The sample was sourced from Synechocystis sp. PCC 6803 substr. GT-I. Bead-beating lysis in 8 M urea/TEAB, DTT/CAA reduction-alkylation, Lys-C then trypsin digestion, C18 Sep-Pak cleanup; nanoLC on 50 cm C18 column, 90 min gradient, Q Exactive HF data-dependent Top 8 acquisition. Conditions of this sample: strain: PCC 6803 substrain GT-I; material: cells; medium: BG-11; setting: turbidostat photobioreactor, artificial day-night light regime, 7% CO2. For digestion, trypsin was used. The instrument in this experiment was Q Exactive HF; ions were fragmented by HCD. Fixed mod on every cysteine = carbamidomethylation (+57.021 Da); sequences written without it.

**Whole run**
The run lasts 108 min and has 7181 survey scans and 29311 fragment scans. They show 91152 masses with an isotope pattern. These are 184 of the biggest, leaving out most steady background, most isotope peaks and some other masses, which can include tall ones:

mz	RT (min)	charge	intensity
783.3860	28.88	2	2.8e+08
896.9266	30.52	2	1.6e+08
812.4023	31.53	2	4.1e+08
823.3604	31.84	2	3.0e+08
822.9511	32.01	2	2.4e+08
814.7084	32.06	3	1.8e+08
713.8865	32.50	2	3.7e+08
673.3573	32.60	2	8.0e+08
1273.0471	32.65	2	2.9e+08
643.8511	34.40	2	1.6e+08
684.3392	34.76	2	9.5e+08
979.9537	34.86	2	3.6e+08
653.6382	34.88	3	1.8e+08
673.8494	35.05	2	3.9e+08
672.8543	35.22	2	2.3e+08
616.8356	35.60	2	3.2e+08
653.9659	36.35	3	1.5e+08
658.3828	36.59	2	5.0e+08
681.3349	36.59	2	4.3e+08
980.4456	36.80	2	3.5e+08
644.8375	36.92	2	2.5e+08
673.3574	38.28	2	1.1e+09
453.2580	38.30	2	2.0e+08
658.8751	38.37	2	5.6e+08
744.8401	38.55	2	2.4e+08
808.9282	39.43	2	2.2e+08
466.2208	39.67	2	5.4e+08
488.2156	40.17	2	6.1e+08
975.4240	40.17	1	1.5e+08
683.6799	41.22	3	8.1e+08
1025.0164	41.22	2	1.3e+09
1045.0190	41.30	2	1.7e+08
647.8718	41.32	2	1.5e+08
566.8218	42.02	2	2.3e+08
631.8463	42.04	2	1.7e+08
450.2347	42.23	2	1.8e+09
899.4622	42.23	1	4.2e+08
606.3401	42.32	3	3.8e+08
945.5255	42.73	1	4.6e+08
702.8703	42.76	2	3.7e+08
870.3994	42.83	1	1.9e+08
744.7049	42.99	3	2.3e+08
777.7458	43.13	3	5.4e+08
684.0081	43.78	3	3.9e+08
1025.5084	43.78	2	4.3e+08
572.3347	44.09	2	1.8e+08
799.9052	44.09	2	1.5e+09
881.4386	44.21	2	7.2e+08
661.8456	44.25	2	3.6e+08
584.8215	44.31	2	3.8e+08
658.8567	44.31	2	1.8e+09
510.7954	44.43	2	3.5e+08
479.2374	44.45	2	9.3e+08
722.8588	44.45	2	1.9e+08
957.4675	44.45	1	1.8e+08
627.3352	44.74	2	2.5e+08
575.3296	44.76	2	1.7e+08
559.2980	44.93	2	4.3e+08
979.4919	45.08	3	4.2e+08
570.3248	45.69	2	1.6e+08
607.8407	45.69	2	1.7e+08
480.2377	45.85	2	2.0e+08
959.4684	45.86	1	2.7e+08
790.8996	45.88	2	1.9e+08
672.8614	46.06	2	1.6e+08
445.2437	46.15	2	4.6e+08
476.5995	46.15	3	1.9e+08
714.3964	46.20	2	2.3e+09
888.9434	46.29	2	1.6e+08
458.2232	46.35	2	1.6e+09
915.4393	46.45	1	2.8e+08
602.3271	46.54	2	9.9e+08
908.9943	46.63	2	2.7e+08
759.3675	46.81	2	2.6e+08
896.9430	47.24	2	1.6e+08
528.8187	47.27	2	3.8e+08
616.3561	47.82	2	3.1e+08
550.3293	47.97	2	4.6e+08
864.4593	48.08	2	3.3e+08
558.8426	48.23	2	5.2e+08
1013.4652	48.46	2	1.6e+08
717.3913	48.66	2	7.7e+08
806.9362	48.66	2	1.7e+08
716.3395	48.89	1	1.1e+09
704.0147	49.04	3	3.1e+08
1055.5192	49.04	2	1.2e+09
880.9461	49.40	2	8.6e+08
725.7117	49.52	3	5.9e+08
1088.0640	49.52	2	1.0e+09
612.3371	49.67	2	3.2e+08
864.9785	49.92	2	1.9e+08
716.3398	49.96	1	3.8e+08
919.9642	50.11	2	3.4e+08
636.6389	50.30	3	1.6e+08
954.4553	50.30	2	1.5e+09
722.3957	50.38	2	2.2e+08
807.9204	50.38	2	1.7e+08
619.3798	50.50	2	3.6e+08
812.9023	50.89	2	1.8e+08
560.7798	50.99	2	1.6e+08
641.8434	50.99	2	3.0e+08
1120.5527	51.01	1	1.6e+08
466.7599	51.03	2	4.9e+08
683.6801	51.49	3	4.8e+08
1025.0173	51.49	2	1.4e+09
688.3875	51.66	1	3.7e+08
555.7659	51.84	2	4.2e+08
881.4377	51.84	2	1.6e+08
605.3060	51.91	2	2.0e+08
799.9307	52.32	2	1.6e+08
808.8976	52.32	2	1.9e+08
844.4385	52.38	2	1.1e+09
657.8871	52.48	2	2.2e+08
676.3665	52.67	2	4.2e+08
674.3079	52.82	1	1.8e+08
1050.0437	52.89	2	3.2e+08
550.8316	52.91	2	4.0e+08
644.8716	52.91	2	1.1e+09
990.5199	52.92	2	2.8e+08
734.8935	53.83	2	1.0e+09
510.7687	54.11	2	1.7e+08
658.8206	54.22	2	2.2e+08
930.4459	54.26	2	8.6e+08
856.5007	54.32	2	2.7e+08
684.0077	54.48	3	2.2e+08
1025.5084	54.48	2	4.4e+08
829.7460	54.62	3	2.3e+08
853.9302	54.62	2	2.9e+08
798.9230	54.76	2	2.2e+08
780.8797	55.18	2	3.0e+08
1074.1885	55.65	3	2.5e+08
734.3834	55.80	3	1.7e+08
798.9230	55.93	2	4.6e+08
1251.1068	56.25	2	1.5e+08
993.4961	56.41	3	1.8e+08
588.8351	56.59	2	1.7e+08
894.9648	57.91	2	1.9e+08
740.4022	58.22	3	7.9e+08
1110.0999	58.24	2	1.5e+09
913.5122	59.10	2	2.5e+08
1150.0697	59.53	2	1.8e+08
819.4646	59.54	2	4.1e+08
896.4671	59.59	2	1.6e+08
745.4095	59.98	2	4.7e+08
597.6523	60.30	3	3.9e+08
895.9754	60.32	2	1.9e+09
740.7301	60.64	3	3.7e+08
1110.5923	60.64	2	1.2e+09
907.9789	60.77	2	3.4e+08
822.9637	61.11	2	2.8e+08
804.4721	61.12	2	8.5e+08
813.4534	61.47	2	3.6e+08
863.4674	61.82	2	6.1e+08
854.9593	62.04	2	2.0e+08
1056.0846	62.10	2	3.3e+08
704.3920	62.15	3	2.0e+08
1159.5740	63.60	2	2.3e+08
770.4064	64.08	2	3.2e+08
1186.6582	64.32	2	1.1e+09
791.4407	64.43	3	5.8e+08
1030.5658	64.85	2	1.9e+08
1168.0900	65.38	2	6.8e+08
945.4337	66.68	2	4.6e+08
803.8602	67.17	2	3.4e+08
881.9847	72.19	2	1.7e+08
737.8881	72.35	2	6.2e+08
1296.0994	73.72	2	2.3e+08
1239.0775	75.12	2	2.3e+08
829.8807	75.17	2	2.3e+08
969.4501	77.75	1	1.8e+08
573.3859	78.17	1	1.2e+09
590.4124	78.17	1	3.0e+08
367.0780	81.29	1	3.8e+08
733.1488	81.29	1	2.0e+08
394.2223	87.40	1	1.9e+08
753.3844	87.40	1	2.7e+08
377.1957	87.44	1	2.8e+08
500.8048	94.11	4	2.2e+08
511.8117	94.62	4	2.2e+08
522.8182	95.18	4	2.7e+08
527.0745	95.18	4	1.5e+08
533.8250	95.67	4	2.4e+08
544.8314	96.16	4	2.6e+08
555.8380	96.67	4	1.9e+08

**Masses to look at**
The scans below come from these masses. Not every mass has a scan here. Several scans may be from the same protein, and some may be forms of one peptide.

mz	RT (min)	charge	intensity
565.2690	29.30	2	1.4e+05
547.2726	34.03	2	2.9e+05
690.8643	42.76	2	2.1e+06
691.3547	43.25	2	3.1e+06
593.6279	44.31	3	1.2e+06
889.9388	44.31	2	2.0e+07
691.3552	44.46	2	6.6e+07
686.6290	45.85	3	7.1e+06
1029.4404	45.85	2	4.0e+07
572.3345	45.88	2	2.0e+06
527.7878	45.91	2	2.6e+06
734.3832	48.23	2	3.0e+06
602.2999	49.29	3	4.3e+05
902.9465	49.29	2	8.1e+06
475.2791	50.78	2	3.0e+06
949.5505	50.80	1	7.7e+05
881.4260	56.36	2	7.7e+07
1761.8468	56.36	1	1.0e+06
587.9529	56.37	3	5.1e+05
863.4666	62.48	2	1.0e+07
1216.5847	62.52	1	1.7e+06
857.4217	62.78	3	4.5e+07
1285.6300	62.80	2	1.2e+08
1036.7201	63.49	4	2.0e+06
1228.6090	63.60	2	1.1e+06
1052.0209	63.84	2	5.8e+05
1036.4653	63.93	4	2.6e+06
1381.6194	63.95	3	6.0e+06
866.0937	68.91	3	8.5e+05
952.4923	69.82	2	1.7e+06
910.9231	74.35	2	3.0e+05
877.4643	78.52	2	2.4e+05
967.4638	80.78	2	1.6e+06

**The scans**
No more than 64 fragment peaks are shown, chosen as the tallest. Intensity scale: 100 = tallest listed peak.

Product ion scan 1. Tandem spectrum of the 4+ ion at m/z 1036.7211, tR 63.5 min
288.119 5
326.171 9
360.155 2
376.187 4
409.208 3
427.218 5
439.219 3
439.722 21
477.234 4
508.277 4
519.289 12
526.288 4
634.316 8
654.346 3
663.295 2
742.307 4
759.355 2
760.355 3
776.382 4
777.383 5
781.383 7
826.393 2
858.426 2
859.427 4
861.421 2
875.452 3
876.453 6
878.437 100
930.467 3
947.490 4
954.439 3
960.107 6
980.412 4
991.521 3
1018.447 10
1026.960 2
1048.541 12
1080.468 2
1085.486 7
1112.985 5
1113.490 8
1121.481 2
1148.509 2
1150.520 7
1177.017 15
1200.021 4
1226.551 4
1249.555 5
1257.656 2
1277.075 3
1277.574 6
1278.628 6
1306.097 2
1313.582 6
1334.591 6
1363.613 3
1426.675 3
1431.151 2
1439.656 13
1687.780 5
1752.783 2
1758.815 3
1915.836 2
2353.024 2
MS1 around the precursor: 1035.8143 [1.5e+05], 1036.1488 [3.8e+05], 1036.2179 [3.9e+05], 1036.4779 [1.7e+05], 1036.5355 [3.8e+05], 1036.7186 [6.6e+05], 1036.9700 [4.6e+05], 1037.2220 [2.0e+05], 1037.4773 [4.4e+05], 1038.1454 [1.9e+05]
Fragment assignments: 519.289 is y5, 634.316 is y6, 781.383 is y7, 878.437 is y8, 439.722 is y8²⁺, 991.521 is y9, 1048.541 is y10, 1278.628 is y12, 1277.075 is y22²⁺, 376.187 is b3, 477.234 is b4, 930.467 is b8, 1752.783 is b14, 1915.836 is b15, 288.119 is int(TEG), 360.155 is int(PFD), 427.218 is int(IDTP), 1277.574 is y22²⁺+i
Rank 1: FIDTPGIWQHCSFYYDQLDENSFTEGIPFDGSSIR as its M+2 isotope
Confidence: very likely
From: Glutamine synthetase (glnA, P77961)

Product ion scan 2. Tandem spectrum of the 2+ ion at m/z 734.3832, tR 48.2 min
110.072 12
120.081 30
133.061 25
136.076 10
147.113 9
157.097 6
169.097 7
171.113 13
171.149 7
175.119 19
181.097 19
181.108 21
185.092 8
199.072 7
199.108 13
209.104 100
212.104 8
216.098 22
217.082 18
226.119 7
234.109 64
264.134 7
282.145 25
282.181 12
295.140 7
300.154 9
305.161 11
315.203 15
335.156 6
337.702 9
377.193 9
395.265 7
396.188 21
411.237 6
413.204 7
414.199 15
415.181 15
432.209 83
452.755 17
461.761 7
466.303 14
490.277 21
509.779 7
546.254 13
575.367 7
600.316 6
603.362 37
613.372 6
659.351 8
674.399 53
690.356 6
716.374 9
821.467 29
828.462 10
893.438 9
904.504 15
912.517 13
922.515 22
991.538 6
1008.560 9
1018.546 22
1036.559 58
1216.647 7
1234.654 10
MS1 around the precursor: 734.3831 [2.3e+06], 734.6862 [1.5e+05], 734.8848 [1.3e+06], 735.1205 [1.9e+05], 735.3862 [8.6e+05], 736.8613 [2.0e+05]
Fragment assignments: 133.061 is y1, 234.109 is y2, 335.156 is y3, 432.209 is y4, 546.254 is y5, 209.104 is b2, 377.193 is b4, 490.277 is b5, 603.362 is b6, 674.399 is b7, 337.702 is b7²⁺, 821.467 is b8, 411.237 is b8²⁺, 922.515 is b9, 461.761 is b9²⁺, 1036.559 is b10, 1234.654 is b12, 216.098 is y2-H2O, 217.082 is y2-NH3, 414.199 is y4-H2O, 415.181 is y4-NH3, 904.504 is b9-H2O, 452.755 is b9-H2O²⁺, 1018.546 is b10-H2O, 509.779 is b10-H2O²⁺, 1216.647 is b12-H2O, 659.351 is b13-H2O²⁺, 181.108 is a2, 575.367 is a6, 1008.560 is a10, 169.097 is int(AP), 171.113 is int(PT-CO), 181.097 is int(PT-H2O), 199.108 is int(PT), 212.104 is int(NP), 282.145 is int(PTT-H2O), 282.181 is int(PAL), 300.154 is int(PTT), 395.265 is int(PALL), 466.303 is int(PALLA), 613.372 is int(PALLAF), 110.072 is imm(H), 120.081 is imm(F)
Rank 1: HAPALLAFTNPTTN
Confidence: near certain
From: Glutamine synthetase (glnA, P77961)

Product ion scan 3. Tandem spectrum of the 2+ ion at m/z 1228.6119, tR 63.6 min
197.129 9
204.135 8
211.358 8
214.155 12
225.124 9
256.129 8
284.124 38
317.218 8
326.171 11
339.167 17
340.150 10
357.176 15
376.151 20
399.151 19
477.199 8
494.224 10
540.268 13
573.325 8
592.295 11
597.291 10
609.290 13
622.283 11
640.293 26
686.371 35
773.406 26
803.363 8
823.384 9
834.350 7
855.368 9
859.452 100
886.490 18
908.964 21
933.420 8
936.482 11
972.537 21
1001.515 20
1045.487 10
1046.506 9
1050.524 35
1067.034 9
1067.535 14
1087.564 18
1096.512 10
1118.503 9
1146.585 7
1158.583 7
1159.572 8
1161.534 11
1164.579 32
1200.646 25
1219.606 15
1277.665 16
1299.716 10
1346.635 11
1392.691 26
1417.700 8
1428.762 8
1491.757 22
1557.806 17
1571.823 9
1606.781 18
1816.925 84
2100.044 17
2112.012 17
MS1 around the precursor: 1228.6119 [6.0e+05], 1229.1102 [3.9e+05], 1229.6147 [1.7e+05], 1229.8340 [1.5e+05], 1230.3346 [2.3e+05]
Fragment assignments: 686.371 is y6, 773.406 is y7, 886.490 is y8, 1001.515 is y9, 1164.579 is y10, 1277.665 is y11, 1392.691 is y12, 1491.757 is y13, 1606.781 is y14, 1816.925 is y16, 908.964 is y16²⁺, 2100.044 is y19, 1050.524 is y19²⁺, 357.176 is b3, 640.293 is b6, 225.124 is b2-NH3, 339.167 is b3-H2O, 340.150 is b3-NH3, 494.224 is b5-NH3, 622.283 is b6-H2O, 1046.506 is b10-H2O, 1161.534 is b11-H2O, 214.155 is a2, 1219.606 is p-H2O²⁺, 284.124 is int(PGE), 326.171 is int(IDP), 399.151 is int(DPGE), 540.268 is int(PLDVD), 609.290 is int(PGEPLD)
Rank 1: QIDPGEPLDVDIYDLSPEELAK
Confidence: near certain
From: Glutamine synthetase (glnA, P77961)

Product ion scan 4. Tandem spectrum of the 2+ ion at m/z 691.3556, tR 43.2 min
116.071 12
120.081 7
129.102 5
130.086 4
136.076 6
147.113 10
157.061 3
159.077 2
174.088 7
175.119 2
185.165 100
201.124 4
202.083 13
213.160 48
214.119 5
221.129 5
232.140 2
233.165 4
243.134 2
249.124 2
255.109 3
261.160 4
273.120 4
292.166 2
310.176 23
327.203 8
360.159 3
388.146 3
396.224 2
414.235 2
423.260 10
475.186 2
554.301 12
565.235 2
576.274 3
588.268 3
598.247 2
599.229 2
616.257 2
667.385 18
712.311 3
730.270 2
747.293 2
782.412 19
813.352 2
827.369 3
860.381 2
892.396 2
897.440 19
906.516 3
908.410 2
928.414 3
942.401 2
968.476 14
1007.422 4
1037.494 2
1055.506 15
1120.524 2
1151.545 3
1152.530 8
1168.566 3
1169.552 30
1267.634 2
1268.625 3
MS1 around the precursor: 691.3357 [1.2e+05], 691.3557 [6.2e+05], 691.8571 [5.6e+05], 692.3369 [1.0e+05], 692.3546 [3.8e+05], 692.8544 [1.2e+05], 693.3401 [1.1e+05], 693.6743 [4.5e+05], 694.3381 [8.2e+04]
Fragment assignments: 147.113 is y1, 310.176 is y2, 423.260 is y3, 554.301 is y4, 667.385 is y5, 782.412 is y6, 897.440 is y7, 968.476 is y8, 1055.506 is y9, 1169.552 is y10, 1268.625 is y11, 213.160 is b2, 327.203 is b3, 414.235 is b4, 129.102 is y1-H2O, 130.086 is y1-NH3, 292.166 is y2-H2O, 1037.494 is y9-H2O, 1151.545 is y10-H2O, 1152.530 is y10-NH3, 576.274 is y10-H2O²⁺, 396.224 is b4-H2O, 185.165 is a2, 159.077 is int(SA), 174.088 is int(NS-CO), 202.083 is int(NS), 214.119 is int(VN), 255.109 is int(NSA-H2O), 273.120 is int(NSA), 360.159 is int(N[+0.9840]LM), 388.146 is int(NSAD), 475.186 is int(DN[+0.9840]LM), 136.076 is imm(Y)
Rank 1: LVNSADN[+0.9840]LMIYK
Confidence: near certain
From: Glutamine synthetase (glnA, P77961)

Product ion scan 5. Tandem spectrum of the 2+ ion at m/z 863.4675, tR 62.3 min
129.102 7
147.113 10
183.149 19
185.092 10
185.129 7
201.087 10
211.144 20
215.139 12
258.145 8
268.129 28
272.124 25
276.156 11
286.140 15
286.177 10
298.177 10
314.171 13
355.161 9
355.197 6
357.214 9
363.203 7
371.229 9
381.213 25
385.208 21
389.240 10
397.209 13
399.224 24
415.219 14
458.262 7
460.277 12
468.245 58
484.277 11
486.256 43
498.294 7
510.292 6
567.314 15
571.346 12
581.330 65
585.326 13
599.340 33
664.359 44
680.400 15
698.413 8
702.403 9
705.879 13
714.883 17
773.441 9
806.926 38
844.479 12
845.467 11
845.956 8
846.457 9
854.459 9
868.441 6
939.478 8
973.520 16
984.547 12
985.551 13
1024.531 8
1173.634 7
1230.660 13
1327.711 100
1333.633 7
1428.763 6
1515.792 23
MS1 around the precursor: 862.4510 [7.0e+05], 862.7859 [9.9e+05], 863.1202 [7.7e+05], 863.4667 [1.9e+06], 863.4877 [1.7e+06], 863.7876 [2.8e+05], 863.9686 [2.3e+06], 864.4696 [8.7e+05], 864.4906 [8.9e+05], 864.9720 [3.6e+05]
Fragment assignments: 147.113 is y1, 276.156 is y2, 389.240 is y3, 460.277 is y4, 702.403 is y6, 773.441 is y7, 844.479 is y8, 973.520 is y9, 1173.634 is y11, 1230.660 is y12, 1327.711 is y13, 664.359 is y13²⁺, 1428.763 is y14, 714.883 is y14²⁺, 1515.792 is y15, 806.926 is y16²⁺, 211.144 is b2, 298.177 is b3, 399.224 is b4, 1024.531 is b11, 129.102 is y1-H2O, 258.145 is y2-H2O, 371.229 is y3-H2O, 705.879 is y14-H2O²⁺, 381.213 is b4-H2O, 183.149 is a2, 854.459 is p-H2O²⁺, 185.092 is int(PS), 185.129 is int(AL), 201.087 is int(EA), 268.129 is int(PST-H2O), 272.124 is int(EAA), 286.140 is int(PST), 314.171 is int(LEA), 355.197 is int(PGSL), 385.208 is int(LEAA)
Rank 1: IPSTPGSLEAALEALEK
Confidence: near certain
From: Glutamine synthetase (glnA, P77961)

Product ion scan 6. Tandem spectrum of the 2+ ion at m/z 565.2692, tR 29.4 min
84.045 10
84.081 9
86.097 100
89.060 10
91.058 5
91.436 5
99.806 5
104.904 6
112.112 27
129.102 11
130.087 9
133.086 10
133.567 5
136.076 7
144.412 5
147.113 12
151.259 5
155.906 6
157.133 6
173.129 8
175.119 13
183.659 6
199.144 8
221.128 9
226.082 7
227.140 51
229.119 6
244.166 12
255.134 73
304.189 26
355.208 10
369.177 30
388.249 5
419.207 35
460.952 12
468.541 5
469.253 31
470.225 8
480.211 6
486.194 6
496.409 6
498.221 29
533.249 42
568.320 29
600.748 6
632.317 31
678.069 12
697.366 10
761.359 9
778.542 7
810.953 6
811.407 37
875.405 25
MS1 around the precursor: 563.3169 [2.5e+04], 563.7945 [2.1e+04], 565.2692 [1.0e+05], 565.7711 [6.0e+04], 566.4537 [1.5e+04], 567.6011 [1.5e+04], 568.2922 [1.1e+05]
Fragment assignments: 175.119 is y1, 419.207 is y3, 533.249 is y4, 632.317 is y5, 761.359 is y6, 875.405 is y7, 255.134 is b2, 369.177 is b3, 498.221 is b4, 355.208 is y3-CH4SO, 469.253 is y4-CH4SO, 568.320 is y5-CH4SO, 697.366 is y6-CH4SO, 811.407 is y7-CH4SO, 480.211 is b4-H2O, 112.112 is a1, 227.140 is a2, 470.225 is a4, 229.119 is int(EV), 84.045 is imm(E-H2O), 86.097 is imm(L/I)
Rank 1: [+26.0157]-LDNEVNPM[+15.9949]R
Confidence: very likely
From: Glutamine synthetase (glnA, P77961)

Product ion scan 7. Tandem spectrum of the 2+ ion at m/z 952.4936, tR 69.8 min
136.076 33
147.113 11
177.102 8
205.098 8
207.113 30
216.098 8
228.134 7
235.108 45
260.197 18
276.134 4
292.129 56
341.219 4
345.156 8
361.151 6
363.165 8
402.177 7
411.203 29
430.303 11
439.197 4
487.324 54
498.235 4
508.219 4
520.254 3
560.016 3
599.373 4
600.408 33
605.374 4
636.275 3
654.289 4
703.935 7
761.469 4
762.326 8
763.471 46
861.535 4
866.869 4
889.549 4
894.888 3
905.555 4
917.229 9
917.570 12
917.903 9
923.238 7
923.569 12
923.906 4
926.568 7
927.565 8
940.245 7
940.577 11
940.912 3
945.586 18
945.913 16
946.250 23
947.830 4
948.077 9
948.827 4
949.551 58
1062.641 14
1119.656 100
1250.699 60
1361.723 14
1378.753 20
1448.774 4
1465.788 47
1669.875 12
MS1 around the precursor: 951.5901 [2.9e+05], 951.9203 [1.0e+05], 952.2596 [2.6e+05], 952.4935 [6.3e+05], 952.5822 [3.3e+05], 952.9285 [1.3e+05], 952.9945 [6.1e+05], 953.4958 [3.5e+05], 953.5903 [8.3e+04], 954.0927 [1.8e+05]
Fragment assignments: 147.113 is y1, 260.197 is y2, 430.303 is y4, 487.324 is y5, 600.408 is y6, 763.471 is y7, 949.551 is y8, 1062.641 is y9, 1119.656 is y10, 1250.699 is y11, 1378.753 is y12, 1465.788 is y13, 1669.875 is y15, 235.108 is b2, 292.129 is b3, 439.197 is b4, 654.289 is b6, 1361.723 is y12-NH3, 1448.774 is y13-NH3, 508.219 is b5-H2O, 636.275 is b6-H2O, 207.113 is a2, 411.203 is a4, 177.102 is int(GF-CO), 205.098 is int(GF), 216.098 is int(SQ), 228.134 is int(IGG), 276.134 is int(AGF), 341.219 is int(IGGI), 345.156 is int(FSQ-H2O), 363.165 is int(FSQ), 520.254 is int(GLWY), 136.076 is imm(Y)
Rank 1: YAGFSQMGLWYIGGILK
Confidence: near certain
From: Glutamine synthetase (glnA, P77961)

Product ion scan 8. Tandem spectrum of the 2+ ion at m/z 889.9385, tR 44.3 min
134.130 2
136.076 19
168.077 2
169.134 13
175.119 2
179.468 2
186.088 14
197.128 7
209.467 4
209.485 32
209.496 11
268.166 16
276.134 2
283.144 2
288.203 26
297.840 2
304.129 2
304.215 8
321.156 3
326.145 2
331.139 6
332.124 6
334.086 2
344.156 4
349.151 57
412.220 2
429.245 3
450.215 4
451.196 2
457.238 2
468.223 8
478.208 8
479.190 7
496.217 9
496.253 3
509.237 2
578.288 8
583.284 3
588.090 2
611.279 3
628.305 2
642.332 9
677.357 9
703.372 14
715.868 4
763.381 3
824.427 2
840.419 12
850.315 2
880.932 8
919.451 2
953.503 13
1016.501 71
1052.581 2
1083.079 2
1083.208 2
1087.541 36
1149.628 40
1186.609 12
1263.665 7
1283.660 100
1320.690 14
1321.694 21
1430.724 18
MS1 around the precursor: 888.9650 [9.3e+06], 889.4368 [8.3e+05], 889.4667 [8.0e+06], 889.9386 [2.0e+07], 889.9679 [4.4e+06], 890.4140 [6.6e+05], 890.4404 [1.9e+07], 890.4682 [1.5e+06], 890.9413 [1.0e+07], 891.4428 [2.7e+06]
Fragment assignments: 175.119 is y1, 288.203 is y2, 703.372 is y6, 919.451 is y8, 1016.501 is y9, 1087.541 is y10, 1186.609 is y11, 1283.660 is y12, 642.332 is y12²⁺, 1430.724 is y13, 715.868 is y13²⁺, 186.088 is b2, 349.151 is b3, 496.217 is b4, 763.381 is b7, 168.077 is b2-H2O, 331.139 is b3-H2O, 332.124 is b3-NH3, 478.208 is b4-H2O, 479.190 is b4-NH3, 321.156 is a3, 468.223 is a4, 880.932 is p-H2O²⁺, 169.134 is int(PV-CO), 197.128 is int(PV), 268.166 is int(PVA), 136.076 is imm(Y)
Rank 1: QGYFPVAPTDTAQDIR
Confidence: near certain
From: Glutamine synthetase (glnA, P77961)

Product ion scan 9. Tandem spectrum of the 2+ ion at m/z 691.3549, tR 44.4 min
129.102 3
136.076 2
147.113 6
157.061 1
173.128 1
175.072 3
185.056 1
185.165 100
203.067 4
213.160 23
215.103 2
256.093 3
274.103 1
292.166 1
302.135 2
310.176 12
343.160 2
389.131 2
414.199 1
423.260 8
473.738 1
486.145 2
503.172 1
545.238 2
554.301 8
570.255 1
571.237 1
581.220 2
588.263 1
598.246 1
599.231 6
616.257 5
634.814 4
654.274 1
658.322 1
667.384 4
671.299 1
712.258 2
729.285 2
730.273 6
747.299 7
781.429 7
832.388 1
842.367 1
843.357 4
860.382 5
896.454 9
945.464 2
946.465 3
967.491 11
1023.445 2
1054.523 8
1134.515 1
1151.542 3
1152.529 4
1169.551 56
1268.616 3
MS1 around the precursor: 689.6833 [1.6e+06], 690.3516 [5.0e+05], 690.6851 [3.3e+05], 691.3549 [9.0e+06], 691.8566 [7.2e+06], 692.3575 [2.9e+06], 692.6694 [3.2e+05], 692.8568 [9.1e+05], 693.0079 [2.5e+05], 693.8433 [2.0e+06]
Same precursor as scan 4. A modification may sit on another residue here, which would move the fragments between the two sites. Recurring here: that scan's b2, y1, y2, y3, y4, y5, y10 and y11.
Fragment assignments: 147.113 is y1, 310.176 is y2, 423.260 is y3, 554.301 is y4, 667.384 is y5, 781.429 is y6, 896.454 is y7, 967.491 is y8, 1054.523 is y9, 1169.551 is y10, 1268.616 is y11, 634.814 is y11²⁺, 213.160 is b2, 129.102 is y1-H2O, 292.166 is y2-H2O, 1151.542 is y10-H2O, 1152.529 is y10-NH3, 185.165 is a2, 175.072 is int(N[+0.9840]S-CO), 185.056 is int(N[+0.9840]S-H2O), 203.067 is int(N[+0.9840]S), 215.103 is int(VN[+0.9840]), 256.093 is int(N[+0.9840]SA-H2O), 274.103 is int(N[+0.9840]SA), 302.135 is int(VN[+0.9840]S), 343.160 is int(DNL), 389.131 is int(N[+0.9840]SAD), 414.199 is int(ADNL), 136.076 is imm(Y)
Rank 1: LVN[+0.9840]SADNLMIYK
Confidence: near certain
From: Glutamine synthetase (glnA, P77961)

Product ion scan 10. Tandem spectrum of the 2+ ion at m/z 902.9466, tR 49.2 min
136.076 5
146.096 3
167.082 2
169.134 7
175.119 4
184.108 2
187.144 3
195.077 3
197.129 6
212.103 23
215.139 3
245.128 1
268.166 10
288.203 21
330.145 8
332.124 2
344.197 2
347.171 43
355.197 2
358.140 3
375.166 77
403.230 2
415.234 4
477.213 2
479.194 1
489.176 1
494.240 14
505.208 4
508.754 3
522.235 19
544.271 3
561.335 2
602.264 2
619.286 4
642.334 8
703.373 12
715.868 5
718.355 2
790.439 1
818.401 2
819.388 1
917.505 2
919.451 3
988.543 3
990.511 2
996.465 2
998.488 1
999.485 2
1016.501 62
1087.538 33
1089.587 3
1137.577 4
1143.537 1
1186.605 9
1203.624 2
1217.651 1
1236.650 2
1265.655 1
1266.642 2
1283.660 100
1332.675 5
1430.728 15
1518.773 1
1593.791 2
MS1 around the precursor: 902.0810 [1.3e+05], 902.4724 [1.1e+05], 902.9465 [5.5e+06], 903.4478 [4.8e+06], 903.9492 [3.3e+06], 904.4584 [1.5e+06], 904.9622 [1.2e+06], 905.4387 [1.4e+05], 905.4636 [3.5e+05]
Relative to scan 8, the neutral mass is about 26.02 Da heavier. Shared peaks include that scan's y8, y9, y10, y11, y12, y12²⁺, y13 and y13²⁺. Moved by the same mass: that scan's b2 to 212.103, b3 to 375.166, b4 to 522.235.
Fragment assignments: 175.119 is y1, 288.203 is y2, 403.230 is y3, 703.373 is y6, 818.401 is y7, 919.451 is y8, 1016.501 is y9, 508.754 is y9²⁺, 1087.538 is y10, 544.271 is y10²⁺, 1186.605 is y11, 1283.660 is y12, 642.334 is y12²⁺, 1430.728 is y13, 715.868 is y13²⁺, 1593.791 is y14, 212.103 is b2, 375.166 is b3, 522.235 is b4, 619.286 is b5, 718.355 is b6, 998.488 is y9-H2O, 1265.655 is y12-H2O, 1266.642 is y12-NH3, 195.077 is b2-NH3, 358.140 is b3-NH3, 505.208 is b4-NH3, 602.264 is b5-NH3, 184.108 is a2, 347.171 is a3, 494.240 is a4, 169.134 is int(PV-CO), 197.129 is int(PV), 245.128 is int(FP), 268.166 is int(PVA), 344.197 is int(FPV), 415.234 is int(FPVA), 136.076 is imm(Y), 999.485 is y9-H2O+i
Rank 1: [+26.0157]-QGYFPVAPTDTAQDIR
Confidence: very likely
From: Glutamine synthetase (glnA, P77961)

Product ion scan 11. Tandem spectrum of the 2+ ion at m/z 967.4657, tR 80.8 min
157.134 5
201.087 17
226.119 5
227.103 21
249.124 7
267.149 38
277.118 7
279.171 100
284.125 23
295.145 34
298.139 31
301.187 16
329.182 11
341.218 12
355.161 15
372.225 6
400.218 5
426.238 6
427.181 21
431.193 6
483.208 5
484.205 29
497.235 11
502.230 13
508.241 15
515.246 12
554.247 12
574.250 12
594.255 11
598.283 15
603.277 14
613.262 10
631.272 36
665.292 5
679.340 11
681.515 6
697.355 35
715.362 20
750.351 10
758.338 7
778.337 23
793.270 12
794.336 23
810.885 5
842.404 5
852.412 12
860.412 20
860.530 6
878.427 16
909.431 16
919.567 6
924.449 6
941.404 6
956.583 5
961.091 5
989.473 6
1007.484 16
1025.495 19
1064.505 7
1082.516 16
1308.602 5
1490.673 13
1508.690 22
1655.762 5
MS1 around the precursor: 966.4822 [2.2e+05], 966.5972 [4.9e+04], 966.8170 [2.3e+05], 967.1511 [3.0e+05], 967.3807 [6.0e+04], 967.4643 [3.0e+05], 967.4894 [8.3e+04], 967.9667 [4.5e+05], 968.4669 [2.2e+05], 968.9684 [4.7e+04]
Fragment assignments: 279.171 is y2, 426.238 is y3, 852.412 is y7, 909.431 is y8, 329.182 is b4, 400.218 is b5, 515.246 is b6, 715.362 is b8, 878.427 is b9, 1025.495 is b10, 1082.516 is b11, 1308.602 is b13, 1508.690 is b15, 1655.762 is b16, 497.235 is b6-H2O, 598.283 is b7-H2O, 697.355 is b8-H2O, 860.412 is b9-H2O, 1007.484 is b10-H2O, 1064.505 is b11-H2O, 1490.673 is b15-H2O, 301.187 is a4, 372.225 is a5, 201.087 is int(EA), 227.103 is int(PE), 249.124 is int(EF-CO), 267.149 is int(FF-CO), 277.118 is int(EF), 284.125 is int(GPE), 295.145 is int(FF), 298.139 is int(PEA), 355.161 is int(GPEA), 427.181 is int(PEAE), 431.193 is int(FGPE), 574.250 is int(PEAEF)
Rank 1: GTGIADTVYFGPEAEFFL
Confidence: near certain
From: Glutamine synthetase (glnA, P77961)

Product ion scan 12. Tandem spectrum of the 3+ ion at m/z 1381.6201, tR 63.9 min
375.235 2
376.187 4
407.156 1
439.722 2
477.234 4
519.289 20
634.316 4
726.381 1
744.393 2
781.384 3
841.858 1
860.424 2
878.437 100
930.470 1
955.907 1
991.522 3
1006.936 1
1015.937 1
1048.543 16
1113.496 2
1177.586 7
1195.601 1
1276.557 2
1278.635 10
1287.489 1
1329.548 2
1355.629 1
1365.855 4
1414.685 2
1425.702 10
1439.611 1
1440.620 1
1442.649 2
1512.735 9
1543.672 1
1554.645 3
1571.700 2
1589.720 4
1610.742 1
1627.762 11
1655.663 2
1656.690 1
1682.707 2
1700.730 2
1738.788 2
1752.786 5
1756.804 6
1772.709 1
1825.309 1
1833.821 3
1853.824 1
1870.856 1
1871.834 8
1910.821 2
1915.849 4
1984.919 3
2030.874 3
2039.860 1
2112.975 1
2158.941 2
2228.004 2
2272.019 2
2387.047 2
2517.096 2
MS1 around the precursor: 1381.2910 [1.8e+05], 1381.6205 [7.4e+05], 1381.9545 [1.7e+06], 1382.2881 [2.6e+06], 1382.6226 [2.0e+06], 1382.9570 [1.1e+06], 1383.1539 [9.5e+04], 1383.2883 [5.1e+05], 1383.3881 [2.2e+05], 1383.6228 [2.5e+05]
Fragment assignments: 375.235 is y3, 519.289 is y5, 634.316 is y6, 781.384 is y7, 878.437 is y8, 439.722 is y8²⁺, 991.522 is y9, 1048.543 is y10, 1177.586 is y11, 1278.635 is y12, 1425.702 is y13, 1512.735 is y14, 1627.762 is y15, 1756.804 is y16, 1871.834 is y17, 1984.919 is y18, 2112.975 is y19, 2228.004 is y20, 1833.821 is y31²⁺, 376.187 is b3, 477.234 is b4, 744.393 is b7, 930.470 is b8, 1195.601 is b10, 1355.629 is b11, 1442.649 is b12, 1589.720 is b13, 1752.786 is b14, 1915.849 is b15, 2030.874 is b16, 1015.937 is b16²⁺, 2158.941 is b17, 2272.019 is b18, 2387.047 is b19, 860.424 is y8-H2O, 1610.742 is y15-NH3, 1738.788 is y16-H2O, 1853.824 is y17-H2O, 1825.309 is y31-NH3²⁺, 726.381 is b7-H2O, 1571.700 is b13-H2O, 1006.936 is b16-H2O²⁺, 407.156 is int(YDQ)
Rank 1: FIDTPGIWQHCSFYYDQLDEN[+0.9840]SFTEGIPFDGSSIR
Confidence: near certain
From: Glutamine synthetase (glnA, P77961)

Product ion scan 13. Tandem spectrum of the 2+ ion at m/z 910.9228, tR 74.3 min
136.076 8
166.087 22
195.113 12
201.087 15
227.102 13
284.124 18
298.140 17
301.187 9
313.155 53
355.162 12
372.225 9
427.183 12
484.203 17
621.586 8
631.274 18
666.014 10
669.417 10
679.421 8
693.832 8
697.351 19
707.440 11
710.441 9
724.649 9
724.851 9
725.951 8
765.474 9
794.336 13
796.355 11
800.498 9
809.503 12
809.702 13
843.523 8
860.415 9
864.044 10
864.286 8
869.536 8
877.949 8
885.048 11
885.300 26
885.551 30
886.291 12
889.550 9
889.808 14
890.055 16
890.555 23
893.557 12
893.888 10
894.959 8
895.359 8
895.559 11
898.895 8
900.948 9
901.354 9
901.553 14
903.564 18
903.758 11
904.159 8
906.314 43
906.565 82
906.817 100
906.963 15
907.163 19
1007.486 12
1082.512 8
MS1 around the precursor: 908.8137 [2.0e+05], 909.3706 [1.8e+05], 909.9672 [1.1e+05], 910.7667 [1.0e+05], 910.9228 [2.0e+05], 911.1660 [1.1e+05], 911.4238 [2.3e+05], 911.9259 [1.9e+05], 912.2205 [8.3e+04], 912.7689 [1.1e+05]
Relative to scan 11, the neutral mass is about 113.09 Da lighter. Shared peaks include scan 11's b11. Shifted by that mass: that scan's y2 to 166.087 (y1 here), y3 to 313.155 (y2 here), y8 to 796.355 (y7 here).
Fragment assignments: 166.087 is y1, 313.155 is y2, 796.355 is y7, 1082.512 is b11, 697.351 is b8-H2O, 860.415 is b9-H2O, 1007.486 is b10-H2O, 136.076 is imm(Y)
Rank 1: GTGIADTVYFGPEAEFF
Confidence: very likely
From: Glutamine synthetase (glnA, P77961)

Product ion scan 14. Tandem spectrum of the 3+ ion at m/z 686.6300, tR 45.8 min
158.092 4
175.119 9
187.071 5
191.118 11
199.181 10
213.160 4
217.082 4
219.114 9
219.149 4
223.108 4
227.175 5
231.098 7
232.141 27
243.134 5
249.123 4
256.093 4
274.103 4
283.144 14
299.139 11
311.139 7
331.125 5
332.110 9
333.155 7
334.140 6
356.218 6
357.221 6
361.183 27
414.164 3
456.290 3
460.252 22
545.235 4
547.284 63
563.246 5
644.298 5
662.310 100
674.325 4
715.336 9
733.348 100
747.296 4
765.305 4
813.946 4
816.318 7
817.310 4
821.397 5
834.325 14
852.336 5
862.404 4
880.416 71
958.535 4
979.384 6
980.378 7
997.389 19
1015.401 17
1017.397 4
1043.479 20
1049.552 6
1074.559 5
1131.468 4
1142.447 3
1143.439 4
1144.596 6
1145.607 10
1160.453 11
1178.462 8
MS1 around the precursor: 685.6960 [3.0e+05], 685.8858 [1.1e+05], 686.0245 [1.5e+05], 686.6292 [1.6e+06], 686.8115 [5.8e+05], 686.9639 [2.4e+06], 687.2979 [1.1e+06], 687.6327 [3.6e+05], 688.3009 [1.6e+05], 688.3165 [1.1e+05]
Fragment assignments: 175.119 is y1, 232.141 is y2, 361.183 is y3, 460.252 is y4, 547.284 is y5, 662.310 is y6, 733.348 is y7, 880.416 is y8, 1043.479 is y9, 333.155 is b3, 563.246 is b5, 765.305 is b7, 852.336 is b8, 1015.401 is b9, 1178.462 is b10, 158.092 is y1-NH3, 644.298 is y6-H2O, 715.336 is y7-H2O, 862.404 is y8-H2O, 545.235 is b5-H2O, 747.296 is b7-H2O, 834.325 is b8-H2O, 997.389 is b9-H2O, 1160.453 is b10-H2O, 187.071 is int(AD), 191.118 is int(FA-CO), 219.114 is int(FA), 231.098 is int(TE), 256.093 is int(ADS-H2O), 274.103 is int(ADS), 283.144 is int(YF-CO), 311.139 is int(YF), 332.110 is int(EN[+0.9840]S), 334.140 is int(FAD), 414.164 is int(SYY)
Rank 1: FGQTEN[+0.9840]SSYYFADSVEGR
Confidence: very likely
From: Glutamine synthetase (glnA, P77961)

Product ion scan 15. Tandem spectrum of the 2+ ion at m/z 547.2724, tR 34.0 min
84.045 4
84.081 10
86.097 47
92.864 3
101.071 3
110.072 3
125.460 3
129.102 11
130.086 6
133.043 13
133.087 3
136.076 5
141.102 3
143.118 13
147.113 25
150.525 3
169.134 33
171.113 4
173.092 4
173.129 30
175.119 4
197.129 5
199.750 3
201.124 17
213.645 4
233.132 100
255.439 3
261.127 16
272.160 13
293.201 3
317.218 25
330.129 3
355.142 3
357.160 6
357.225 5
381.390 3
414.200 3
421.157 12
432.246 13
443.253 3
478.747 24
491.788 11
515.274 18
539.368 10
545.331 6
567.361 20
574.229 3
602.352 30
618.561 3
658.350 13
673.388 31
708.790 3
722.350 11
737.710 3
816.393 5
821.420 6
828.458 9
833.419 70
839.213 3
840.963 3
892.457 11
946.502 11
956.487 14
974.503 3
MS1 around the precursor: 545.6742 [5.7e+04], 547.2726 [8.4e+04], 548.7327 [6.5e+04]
Fragment assignments: 147.113 is y1, 317.218 is y3, 432.246 is y4, 545.331 is y5, 602.352 is y6, 673.388 is y7, 833.419 is y8, 946.502 is y9, 261.127 is b2, 421.157 is b3, 129.102 is y1-H2O, 130.086 is y1-NH3, 816.393 is y8-NH3, 197.129 is b2-CH4SO, 357.160 is b3-CH4SO, 233.132 is a2, 515.274 is p-CH4SO²⁺, 143.118 is int(GI-CO), 171.113 is int(GI), 84.081 is imm(K-NH3), 86.097 is imm(L/I), 133.043 is imm(C(cam))
Rank 1: M[+15.9949]LCAGIDGIK
Confidence: near certain
From: Glutamine synthetase (glnA, P77961)

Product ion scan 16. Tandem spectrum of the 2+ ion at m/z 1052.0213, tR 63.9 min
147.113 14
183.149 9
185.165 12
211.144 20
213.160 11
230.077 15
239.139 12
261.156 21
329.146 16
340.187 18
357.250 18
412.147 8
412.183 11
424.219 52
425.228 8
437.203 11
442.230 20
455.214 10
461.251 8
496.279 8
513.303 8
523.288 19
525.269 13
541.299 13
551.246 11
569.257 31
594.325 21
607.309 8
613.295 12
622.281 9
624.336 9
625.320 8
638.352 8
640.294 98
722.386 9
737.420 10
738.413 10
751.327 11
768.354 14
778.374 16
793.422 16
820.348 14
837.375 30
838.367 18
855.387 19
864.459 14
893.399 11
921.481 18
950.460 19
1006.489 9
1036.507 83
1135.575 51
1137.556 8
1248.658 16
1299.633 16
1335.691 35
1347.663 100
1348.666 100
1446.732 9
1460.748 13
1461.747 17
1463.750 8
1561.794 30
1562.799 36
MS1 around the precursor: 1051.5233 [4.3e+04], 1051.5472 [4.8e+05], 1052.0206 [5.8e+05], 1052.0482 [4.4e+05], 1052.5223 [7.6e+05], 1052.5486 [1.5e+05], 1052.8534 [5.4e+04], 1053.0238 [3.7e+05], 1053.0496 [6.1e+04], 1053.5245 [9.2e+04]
Fragment assignments: 147.113 is y1, 1248.658 is y11, 1463.750 is y14, 412.183 is b3, 640.294 is b5, 855.387 is b8, 523.288 is y9-H2O²⁺, 1446.732 is y14-NH3, 622.281 is b5-H2O, 837.375 is b8-H2O
Rank 1: HHHEVASGGQNELGIKFDK
Confidence: long shot
Other contenders: HHHEVAGSGQNELGIKFDK, long shot
From: Glutamine synthetase (glnA, P77961), if the peptide is right

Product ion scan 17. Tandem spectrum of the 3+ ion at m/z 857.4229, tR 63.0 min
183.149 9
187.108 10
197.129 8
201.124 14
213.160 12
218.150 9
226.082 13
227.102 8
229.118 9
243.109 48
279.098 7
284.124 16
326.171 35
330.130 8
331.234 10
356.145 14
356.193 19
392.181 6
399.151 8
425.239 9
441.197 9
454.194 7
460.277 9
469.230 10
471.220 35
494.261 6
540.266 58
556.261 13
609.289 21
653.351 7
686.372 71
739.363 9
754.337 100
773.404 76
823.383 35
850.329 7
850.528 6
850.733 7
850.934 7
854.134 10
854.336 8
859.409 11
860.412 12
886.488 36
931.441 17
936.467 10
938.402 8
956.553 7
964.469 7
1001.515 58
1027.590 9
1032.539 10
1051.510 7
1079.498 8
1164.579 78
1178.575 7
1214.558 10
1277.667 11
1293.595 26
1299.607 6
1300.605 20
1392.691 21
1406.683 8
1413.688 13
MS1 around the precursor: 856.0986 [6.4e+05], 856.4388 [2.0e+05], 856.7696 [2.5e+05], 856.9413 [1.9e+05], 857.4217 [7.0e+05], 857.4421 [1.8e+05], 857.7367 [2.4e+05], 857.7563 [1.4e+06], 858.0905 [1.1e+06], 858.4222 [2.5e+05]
Compared with scan 3, this peptide measures about 114.04 Da heavier. Shared peaks include scan 3's y6, y7, y8, y9, y10, y11 and y12. Shifted by that mass: that scan's b3 to 471.220 (b4 here), b6 to 754.337 (b7 here).
Fragment assignments: 218.150 is y2, 331.234 is y3, 460.277 is y4, 686.372 is y6, 773.404 is y7, 886.488 is y8, 1001.515 is y9, 1164.579 is y10, 1277.667 is y11, 1392.691 is y12, 243.109 is b2, 356.193 is b3, 471.220 is b4, 754.337 is b7, 964.469 is b9, 1079.498 is b10, 1178.575 is b11, 1293.595 is b12, 1406.683 is b13, 201.124 is y2-NH3, 226.082 is b2-NH3, 454.194 is b4-NH3, 1051.510 is a10, 227.102 is int(EP), 229.118 is int(ID), 279.098 is int(YD), 284.124 is int(PGE), 326.171 is int(IDP), 330.130 is int(DVD), 356.145 is int(PEE), 392.181 is int(DIY), 399.151 is int(DPGE), 425.239 is int(PLDV), 469.230 is int(PEEL), 494.261 is int(PGEPL), 540.266 is int(PLDVD), 609.289 is int(PGEPLD), 653.351 is int(PLDVDI)
Rank 1: NQIDPGEPLDVDIYDLSPEELAK
Confidence: near certain
From: Glutamine synthetase (glnA, P77961)

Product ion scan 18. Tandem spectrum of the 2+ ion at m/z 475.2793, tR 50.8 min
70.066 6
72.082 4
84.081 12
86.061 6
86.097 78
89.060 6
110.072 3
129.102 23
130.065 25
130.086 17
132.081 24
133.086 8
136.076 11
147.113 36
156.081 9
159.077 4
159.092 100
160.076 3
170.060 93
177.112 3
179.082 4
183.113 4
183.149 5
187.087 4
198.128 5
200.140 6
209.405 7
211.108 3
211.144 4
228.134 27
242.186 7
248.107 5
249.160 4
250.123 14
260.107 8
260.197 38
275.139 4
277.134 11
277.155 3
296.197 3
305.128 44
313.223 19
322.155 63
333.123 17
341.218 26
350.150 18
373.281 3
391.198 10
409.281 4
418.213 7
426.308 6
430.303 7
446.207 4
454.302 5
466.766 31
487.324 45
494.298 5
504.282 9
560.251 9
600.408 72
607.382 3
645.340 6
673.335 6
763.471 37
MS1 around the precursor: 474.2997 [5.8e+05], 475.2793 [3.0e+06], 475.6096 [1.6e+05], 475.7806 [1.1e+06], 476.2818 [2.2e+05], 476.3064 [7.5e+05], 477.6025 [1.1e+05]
Compared with scan 7, this peptide measures about 954.43 Da lighter. Recurring here: scan 7's y1, y2, y4, y5, y6 and y7.
Fragment assignments: 147.113 is y1, 260.197 is y2, 373.281 is y3, 430.303 is y4, 487.324 is y5, 600.408 is y6, 763.471 is y7, 350.150 is b2, 129.102 is y1-H2O, 130.086 is y1-NH3, 242.186 is y2-H2O, 322.155 is a2, 466.766 is p-NH3²⁺, 228.134 is int(IGG), 249.160 is int(YI-CO), 277.155 is int(YI), 341.218 is int(IGGI), 391.198 is int(YIGG), 84.081 is imm(K-NH3), 86.097 is imm(L/I), 136.076 is imm(Y), 159.092 is imm(W)
Rank 1: WYIGGILK
Confidence: near certain
From: Glutamine synthetase (glnA, P77961)

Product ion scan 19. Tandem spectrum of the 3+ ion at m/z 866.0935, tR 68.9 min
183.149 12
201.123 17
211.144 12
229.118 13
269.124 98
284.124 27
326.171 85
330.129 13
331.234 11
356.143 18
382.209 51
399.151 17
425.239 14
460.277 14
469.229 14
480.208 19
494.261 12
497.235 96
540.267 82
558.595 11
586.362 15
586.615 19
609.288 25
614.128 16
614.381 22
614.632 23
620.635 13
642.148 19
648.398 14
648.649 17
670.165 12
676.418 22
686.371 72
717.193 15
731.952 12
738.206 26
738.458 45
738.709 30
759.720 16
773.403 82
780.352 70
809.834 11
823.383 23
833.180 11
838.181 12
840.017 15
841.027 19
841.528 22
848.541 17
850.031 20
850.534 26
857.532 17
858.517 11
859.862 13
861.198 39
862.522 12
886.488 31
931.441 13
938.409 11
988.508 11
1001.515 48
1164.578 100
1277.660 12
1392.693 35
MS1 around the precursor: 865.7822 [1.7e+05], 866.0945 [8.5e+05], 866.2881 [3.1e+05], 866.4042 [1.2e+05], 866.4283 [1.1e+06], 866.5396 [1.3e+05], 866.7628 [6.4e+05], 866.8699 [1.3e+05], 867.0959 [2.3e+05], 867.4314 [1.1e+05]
Compared with scan 17, the neutral mass is about 26.01 Da heavier. The peaks in common include that scan's y4, y6, y7, y8, y9, y10, y11 and y12. Shifted by that mass: scan 17's b2 to 269.124, b3 to 382.209, b4 to 497.235, b7 to 780.352.
Fragment assignments: 331.234 is y3, 460.277 is y4, 686.371 is y6, 773.403 is y7, 886.488 is y8, 1001.515 is y9, 1164.578 is y10, 1277.660 is y11, 1392.693 is y12, 269.124 is b2, 382.209 is b3, 497.235 is b4, 780.352 is b7, 201.123 is y2-NH3, 480.208 is b4-NH3, 183.149 is int(PL-CO), 211.144 is int(PL), 229.118 is int(ID), 284.124 is int(PGE), 326.171 is int(IDP), 330.129 is int(DVD), 356.143 is int(PEE), 399.151 is int(DPGE), 425.239 is int(PLDV), 469.229 is int(PEEL), 494.261 is int(PGEPL), 540.267 is int(PLDVD), 609.288 is int(PGEPLD)
Rank 1: [+26.0157]-NQIDPGEPLDVDIYDLSPEELAK
Confidence: very likely
From: Glutamine synthetase (glnA, P77961)

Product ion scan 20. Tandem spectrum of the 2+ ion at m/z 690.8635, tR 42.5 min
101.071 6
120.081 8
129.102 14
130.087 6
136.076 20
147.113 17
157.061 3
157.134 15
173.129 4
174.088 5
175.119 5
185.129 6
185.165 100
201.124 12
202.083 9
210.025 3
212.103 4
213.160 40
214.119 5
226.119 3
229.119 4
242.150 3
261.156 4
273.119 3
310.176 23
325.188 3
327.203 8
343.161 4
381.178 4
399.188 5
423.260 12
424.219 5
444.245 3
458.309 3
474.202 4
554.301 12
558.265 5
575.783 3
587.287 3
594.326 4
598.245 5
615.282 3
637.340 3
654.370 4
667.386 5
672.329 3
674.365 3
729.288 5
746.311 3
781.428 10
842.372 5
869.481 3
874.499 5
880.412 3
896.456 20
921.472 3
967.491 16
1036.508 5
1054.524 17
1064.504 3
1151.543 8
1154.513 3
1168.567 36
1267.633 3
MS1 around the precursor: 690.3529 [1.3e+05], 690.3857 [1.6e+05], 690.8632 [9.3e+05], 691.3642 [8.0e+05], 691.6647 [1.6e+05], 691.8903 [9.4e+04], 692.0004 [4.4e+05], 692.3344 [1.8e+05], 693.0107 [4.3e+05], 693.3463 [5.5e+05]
Relative to scan 9, this peptide measures about 0.98 Da lighter. The peaks in common include scan 9's y2, y3, y4, y5, y6, y7, y8 and y9. Shifted by that mass: scan 9's y10 to 1168.567, y11 to 1267.633.
Fragment assignments: 147.113 is y1, 310.176 is y2, 423.260 is y3, 554.301 is y4, 667.386 is y5, 781.428 is y6, 896.456 is y7, 967.491 is y8, 1054.524 is y9, 1168.567 is y10, 1267.633 is y11, 213.160 is b2, 327.203 is b3, 129.102 is y1-H2O, 130.087 is y1-NH3, 1036.508 is y9-H2O, 1151.543 is y10-NH3, 575.783 is y10-H2O²⁺, 185.165 is a2, 174.088 is int(NS-CO), 202.083 is int(NS), 214.119 is int(VN), 273.119 is int(NSA), 343.161 is int(DNL), 474.202 is int(DNLM), 136.076 is imm(Y)
Rank 1: LVNSADNLMIYK
Confidence: near certain
From: Glutamine synthetase (glnA, P77961)

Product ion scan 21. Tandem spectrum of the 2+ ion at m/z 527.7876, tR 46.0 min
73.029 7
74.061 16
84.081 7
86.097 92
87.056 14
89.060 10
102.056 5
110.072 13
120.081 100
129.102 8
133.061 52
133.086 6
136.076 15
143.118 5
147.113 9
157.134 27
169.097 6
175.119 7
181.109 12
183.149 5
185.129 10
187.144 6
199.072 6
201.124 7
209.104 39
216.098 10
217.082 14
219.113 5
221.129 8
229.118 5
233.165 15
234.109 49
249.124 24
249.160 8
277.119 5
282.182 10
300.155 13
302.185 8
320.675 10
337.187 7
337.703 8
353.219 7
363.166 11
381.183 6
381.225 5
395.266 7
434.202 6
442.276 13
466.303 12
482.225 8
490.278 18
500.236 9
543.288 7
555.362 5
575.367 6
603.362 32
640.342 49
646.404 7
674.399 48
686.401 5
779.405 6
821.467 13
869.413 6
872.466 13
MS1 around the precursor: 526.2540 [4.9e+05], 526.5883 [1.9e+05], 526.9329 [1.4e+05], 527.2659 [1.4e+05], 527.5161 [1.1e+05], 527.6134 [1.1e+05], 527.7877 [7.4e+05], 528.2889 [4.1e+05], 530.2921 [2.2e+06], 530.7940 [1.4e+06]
Relative to scan 2, this peptide measures about 413.19 Da lighter. The peaks in common include scan 2's b2, b5, b6, b7, b7²⁺, b8, y1 and y2.
Fragment assignments: 133.061 is y1, 234.109 is y2, 209.104 is b2, 490.278 is b5, 603.362 is b6, 302.185 is b6²⁺, 674.399 is b7, 337.703 is b7²⁺, 821.467 is b8, 216.098 is y2-H2O, 217.082 is y2-NH3, 363.166 is y3-H2O, 434.202 is y4-H2O, 181.109 is a2, 575.367 is a6, 646.404 is a7, 157.134 is int(AL-CO), 169.097 is int(AP), 185.129 is int(AL), 219.113 is int(AF), 221.129 is int(FT-CO), 249.124 is int(FT), 282.182 is int(PAL), 353.219 is int(APAL), 395.266 is int(PALL), 466.303 is int(PALLA), 74.061 is imm(T), 86.097 is imm(L/I), 87.056 is imm(N), 110.072 is imm(H), 120.081 is imm(F)
Rank 1: HAPALLAFTN
Confidence: near certain
From: Glutamine synthetase (glnA, P77961)

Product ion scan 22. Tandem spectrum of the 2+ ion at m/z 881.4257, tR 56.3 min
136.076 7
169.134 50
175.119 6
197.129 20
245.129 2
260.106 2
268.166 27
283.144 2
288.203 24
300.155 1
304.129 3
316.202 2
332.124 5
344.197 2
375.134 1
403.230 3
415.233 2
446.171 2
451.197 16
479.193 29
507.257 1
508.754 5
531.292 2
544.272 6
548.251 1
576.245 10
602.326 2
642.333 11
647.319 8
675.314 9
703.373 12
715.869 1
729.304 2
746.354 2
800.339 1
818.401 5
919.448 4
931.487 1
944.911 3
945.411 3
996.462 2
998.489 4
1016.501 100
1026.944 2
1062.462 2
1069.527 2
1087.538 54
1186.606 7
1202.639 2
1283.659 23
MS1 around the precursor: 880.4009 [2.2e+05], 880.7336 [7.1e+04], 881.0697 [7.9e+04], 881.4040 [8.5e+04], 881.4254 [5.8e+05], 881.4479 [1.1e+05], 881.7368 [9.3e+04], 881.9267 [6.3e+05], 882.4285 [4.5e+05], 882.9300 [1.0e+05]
Compared with scan 8, the neutral mass is about 17.03 Da lighter. The peaks in common include that scan's y6, y8, y9, y10, y11, y12, y12²⁺ and y13²⁺. Moved by the same mass: that scan's b3 to 332.124, b4 to 479.193, b7 to 746.354.
Fragment assignments: 175.119 is y1, 288.203 is y2, 403.230 is y3, 531.292 is y4, 602.326 is y5, 703.373 is y6, 818.401 is y7, 919.448 is y8, 1016.501 is y9, 508.754 is y9²⁺, 1087.538 is y10, 544.272 is y10²⁺, 1186.606 is y11, 1283.659 is y12, 642.333 is y12²⁺, 715.869 is y13²⁺, 332.124 is b3, 479.193 is b4, 576.245 is b5, 675.314 is b6, 746.354 is b7, 998.489 is y9-H2O, 1069.527 is y10-H2O, 304.129 is a3, 451.197 is a4, 548.251 is a5, 647.319 is a6, 169.134 is int(PV-CO), 197.129 is int(PV), 245.129 is int(FP), 268.166 is int(PVA), 344.197 is int(FPV), 415.233 is int(FPVA), 507.257 is int(YFPV), 136.076 is imm(Y)
Rank 1: [-17.0265]-QGYFPVAPTDTAQDIR
Confidence: near certain
From: Glutamine synthetase (glnA, P77961)

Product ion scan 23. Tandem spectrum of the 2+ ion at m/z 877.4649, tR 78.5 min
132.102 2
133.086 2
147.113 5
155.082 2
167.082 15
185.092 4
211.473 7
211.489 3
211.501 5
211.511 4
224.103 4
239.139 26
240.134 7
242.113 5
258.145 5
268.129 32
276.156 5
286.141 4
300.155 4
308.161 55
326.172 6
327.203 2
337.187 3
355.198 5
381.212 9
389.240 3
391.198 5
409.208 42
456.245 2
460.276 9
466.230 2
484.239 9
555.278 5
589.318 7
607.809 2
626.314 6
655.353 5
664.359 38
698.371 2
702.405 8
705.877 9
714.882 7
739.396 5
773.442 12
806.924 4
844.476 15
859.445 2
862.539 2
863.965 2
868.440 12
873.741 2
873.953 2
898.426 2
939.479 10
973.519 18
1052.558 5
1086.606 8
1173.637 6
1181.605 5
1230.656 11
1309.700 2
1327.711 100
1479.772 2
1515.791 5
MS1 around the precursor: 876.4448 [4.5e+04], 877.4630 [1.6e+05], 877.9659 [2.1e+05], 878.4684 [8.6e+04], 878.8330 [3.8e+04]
Compared with scan 5, the neutral mass is about 27.99 Da heavier. Shared peaks include that scan's y9, y11, y12, y13, y13²⁺, y14²⁺, y15 and y16²⁺. Moved by the same mass: scan 5's b2 to 239.139, b3 to 326.172.
Fragment assignments: 147.113 is y1, 276.156 is y2, 389.240 is y3, 460.276 is y4, 589.318 is y5, 702.405 is y6, 773.442 is y7, 844.476 is y8, 973.519 is y9, 1086.606 is y10, 1173.637 is y11, 1230.656 is y12, 1327.711 is y13, 664.359 is y13²⁺, 714.882 is y14²⁺, 1515.791 is y15, 806.924 is y16²⁺, 239.139 is b2, 326.172 is b3, 258.145 is y2-H2O, 1309.700 is y13-H2O, 655.353 is y13-H2O²⁺, 705.877 is y14-H2O²⁺, 308.161 is b3-H2O, 409.208 is b4-H2O, 155.082 is int(PG), 167.082 is int(PS-H2O), 185.092 is int(PS), 224.103 is int(PGS-H2O), 242.113 is int(PGS), 268.129 is int(PST-H2O), 286.141 is int(PST), 355.198 is int(PGSL), 484.239 is int(PGSLE), 555.278 is int(PGSLEA)
Rank 1: [+27.9949]-IPSTPGSLEAALEALEK
Confidence: very likely
From: Glutamine synthetase (glnA, P77961)

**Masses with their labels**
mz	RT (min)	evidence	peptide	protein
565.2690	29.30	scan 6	[+26.0157]-LDNEVNPM[+15.9949]R	glnA
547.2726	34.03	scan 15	M[+15.9949]LCAGIDGIK	glnA
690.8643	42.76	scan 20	LVNSADNLMIYK	glnA
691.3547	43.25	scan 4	LVNSADN[+0.9840]LMIYK	glnA
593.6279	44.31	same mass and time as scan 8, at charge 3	QGYFPVAPTDTAQDIR	glnA
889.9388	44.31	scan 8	QGYFPVAPTDTAQDIR	glnA
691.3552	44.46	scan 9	LVN[+0.9840]SADNLMIYK	glnA
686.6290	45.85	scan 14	FGQTEN[+0.9840]SSYYFADSVEGR	glnA
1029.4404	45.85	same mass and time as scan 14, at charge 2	FGQTEN[+0.9840]SSYYFADSVEGR	glnA
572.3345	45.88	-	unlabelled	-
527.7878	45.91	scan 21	HAPALLAFTN	glnA
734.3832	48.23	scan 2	HAPALLAFTNPTTN	glnA
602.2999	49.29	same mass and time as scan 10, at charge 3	[+26.0157]-QGYFPVAPTDTAQDIR	glnA
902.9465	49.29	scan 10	[+26.0157]-QGYFPVAPTDTAQDIR	glnA
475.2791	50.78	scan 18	WYIGGILK	glnA
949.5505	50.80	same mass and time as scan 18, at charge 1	WYIGGILK	glnA
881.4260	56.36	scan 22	[-17.0265]-QGYFPVAPTDTAQDIR	glnA
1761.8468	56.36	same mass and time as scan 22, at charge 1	[-17.0265]-QGYFPVAPTDTAQDIR	glnA
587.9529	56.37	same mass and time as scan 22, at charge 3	[-17.0265]-QGYFPVAPTDTAQDIR	glnA
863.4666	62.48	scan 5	IPSTPGSLEAALEALEK	glnA
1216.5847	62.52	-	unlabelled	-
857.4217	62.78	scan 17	NQIDPGEPLDVDIYDLSPEELAK	glnA
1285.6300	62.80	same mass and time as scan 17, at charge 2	NQIDPGEPLDVDIYDLSPEELAK	glnA
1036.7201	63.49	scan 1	FIDTPGIWQHCSFYYDQLDENSFTEGIPFDGSSIR as its M+2 isotope	glnA
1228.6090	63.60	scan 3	QIDPGEPLDVDIYDLSPEELAK	glnA
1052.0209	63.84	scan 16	HHHEVASGGQNELGIKFDK (only a guess)	glnA, if the peptide is right
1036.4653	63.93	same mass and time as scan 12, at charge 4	FIDTPGIWQHCSFYYDQLDEN[+0.9840]SFTEGIPFDGSSIR	glnA
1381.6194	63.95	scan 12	FIDTPGIWQHCSFYYDQLDEN[+0.9840]SFTEGIPFDGSSIR	glnA
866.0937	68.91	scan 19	[+26.0157]-NQIDPGEPLDVDIYDLSPEELAK	glnA
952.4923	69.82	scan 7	YAGFSQMGLWYIGGILK	glnA
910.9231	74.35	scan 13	GTGIADTVYFGPEAEFF	glnA
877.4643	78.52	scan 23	[+27.9949]-IPSTPGSLEAALEALEK	glnA
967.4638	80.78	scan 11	GTGIADTVYFGPEAEFFL	glnA

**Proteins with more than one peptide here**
- Scans 1, 2, 3, 4, 5, 6, 7, 8, 9, 10, 11, 12, 13, 14, 15, 17, 18, 19, 20, 21, 22 and 23: 15 peptides of Glutamine synthetase (glnA, P77961). These scans cover residues 24-58, 120-137, 143-160, 180-195, 231-242, 290-320, 378-427 and 451-459 of its 473 residues. Scan 16 may belong here too.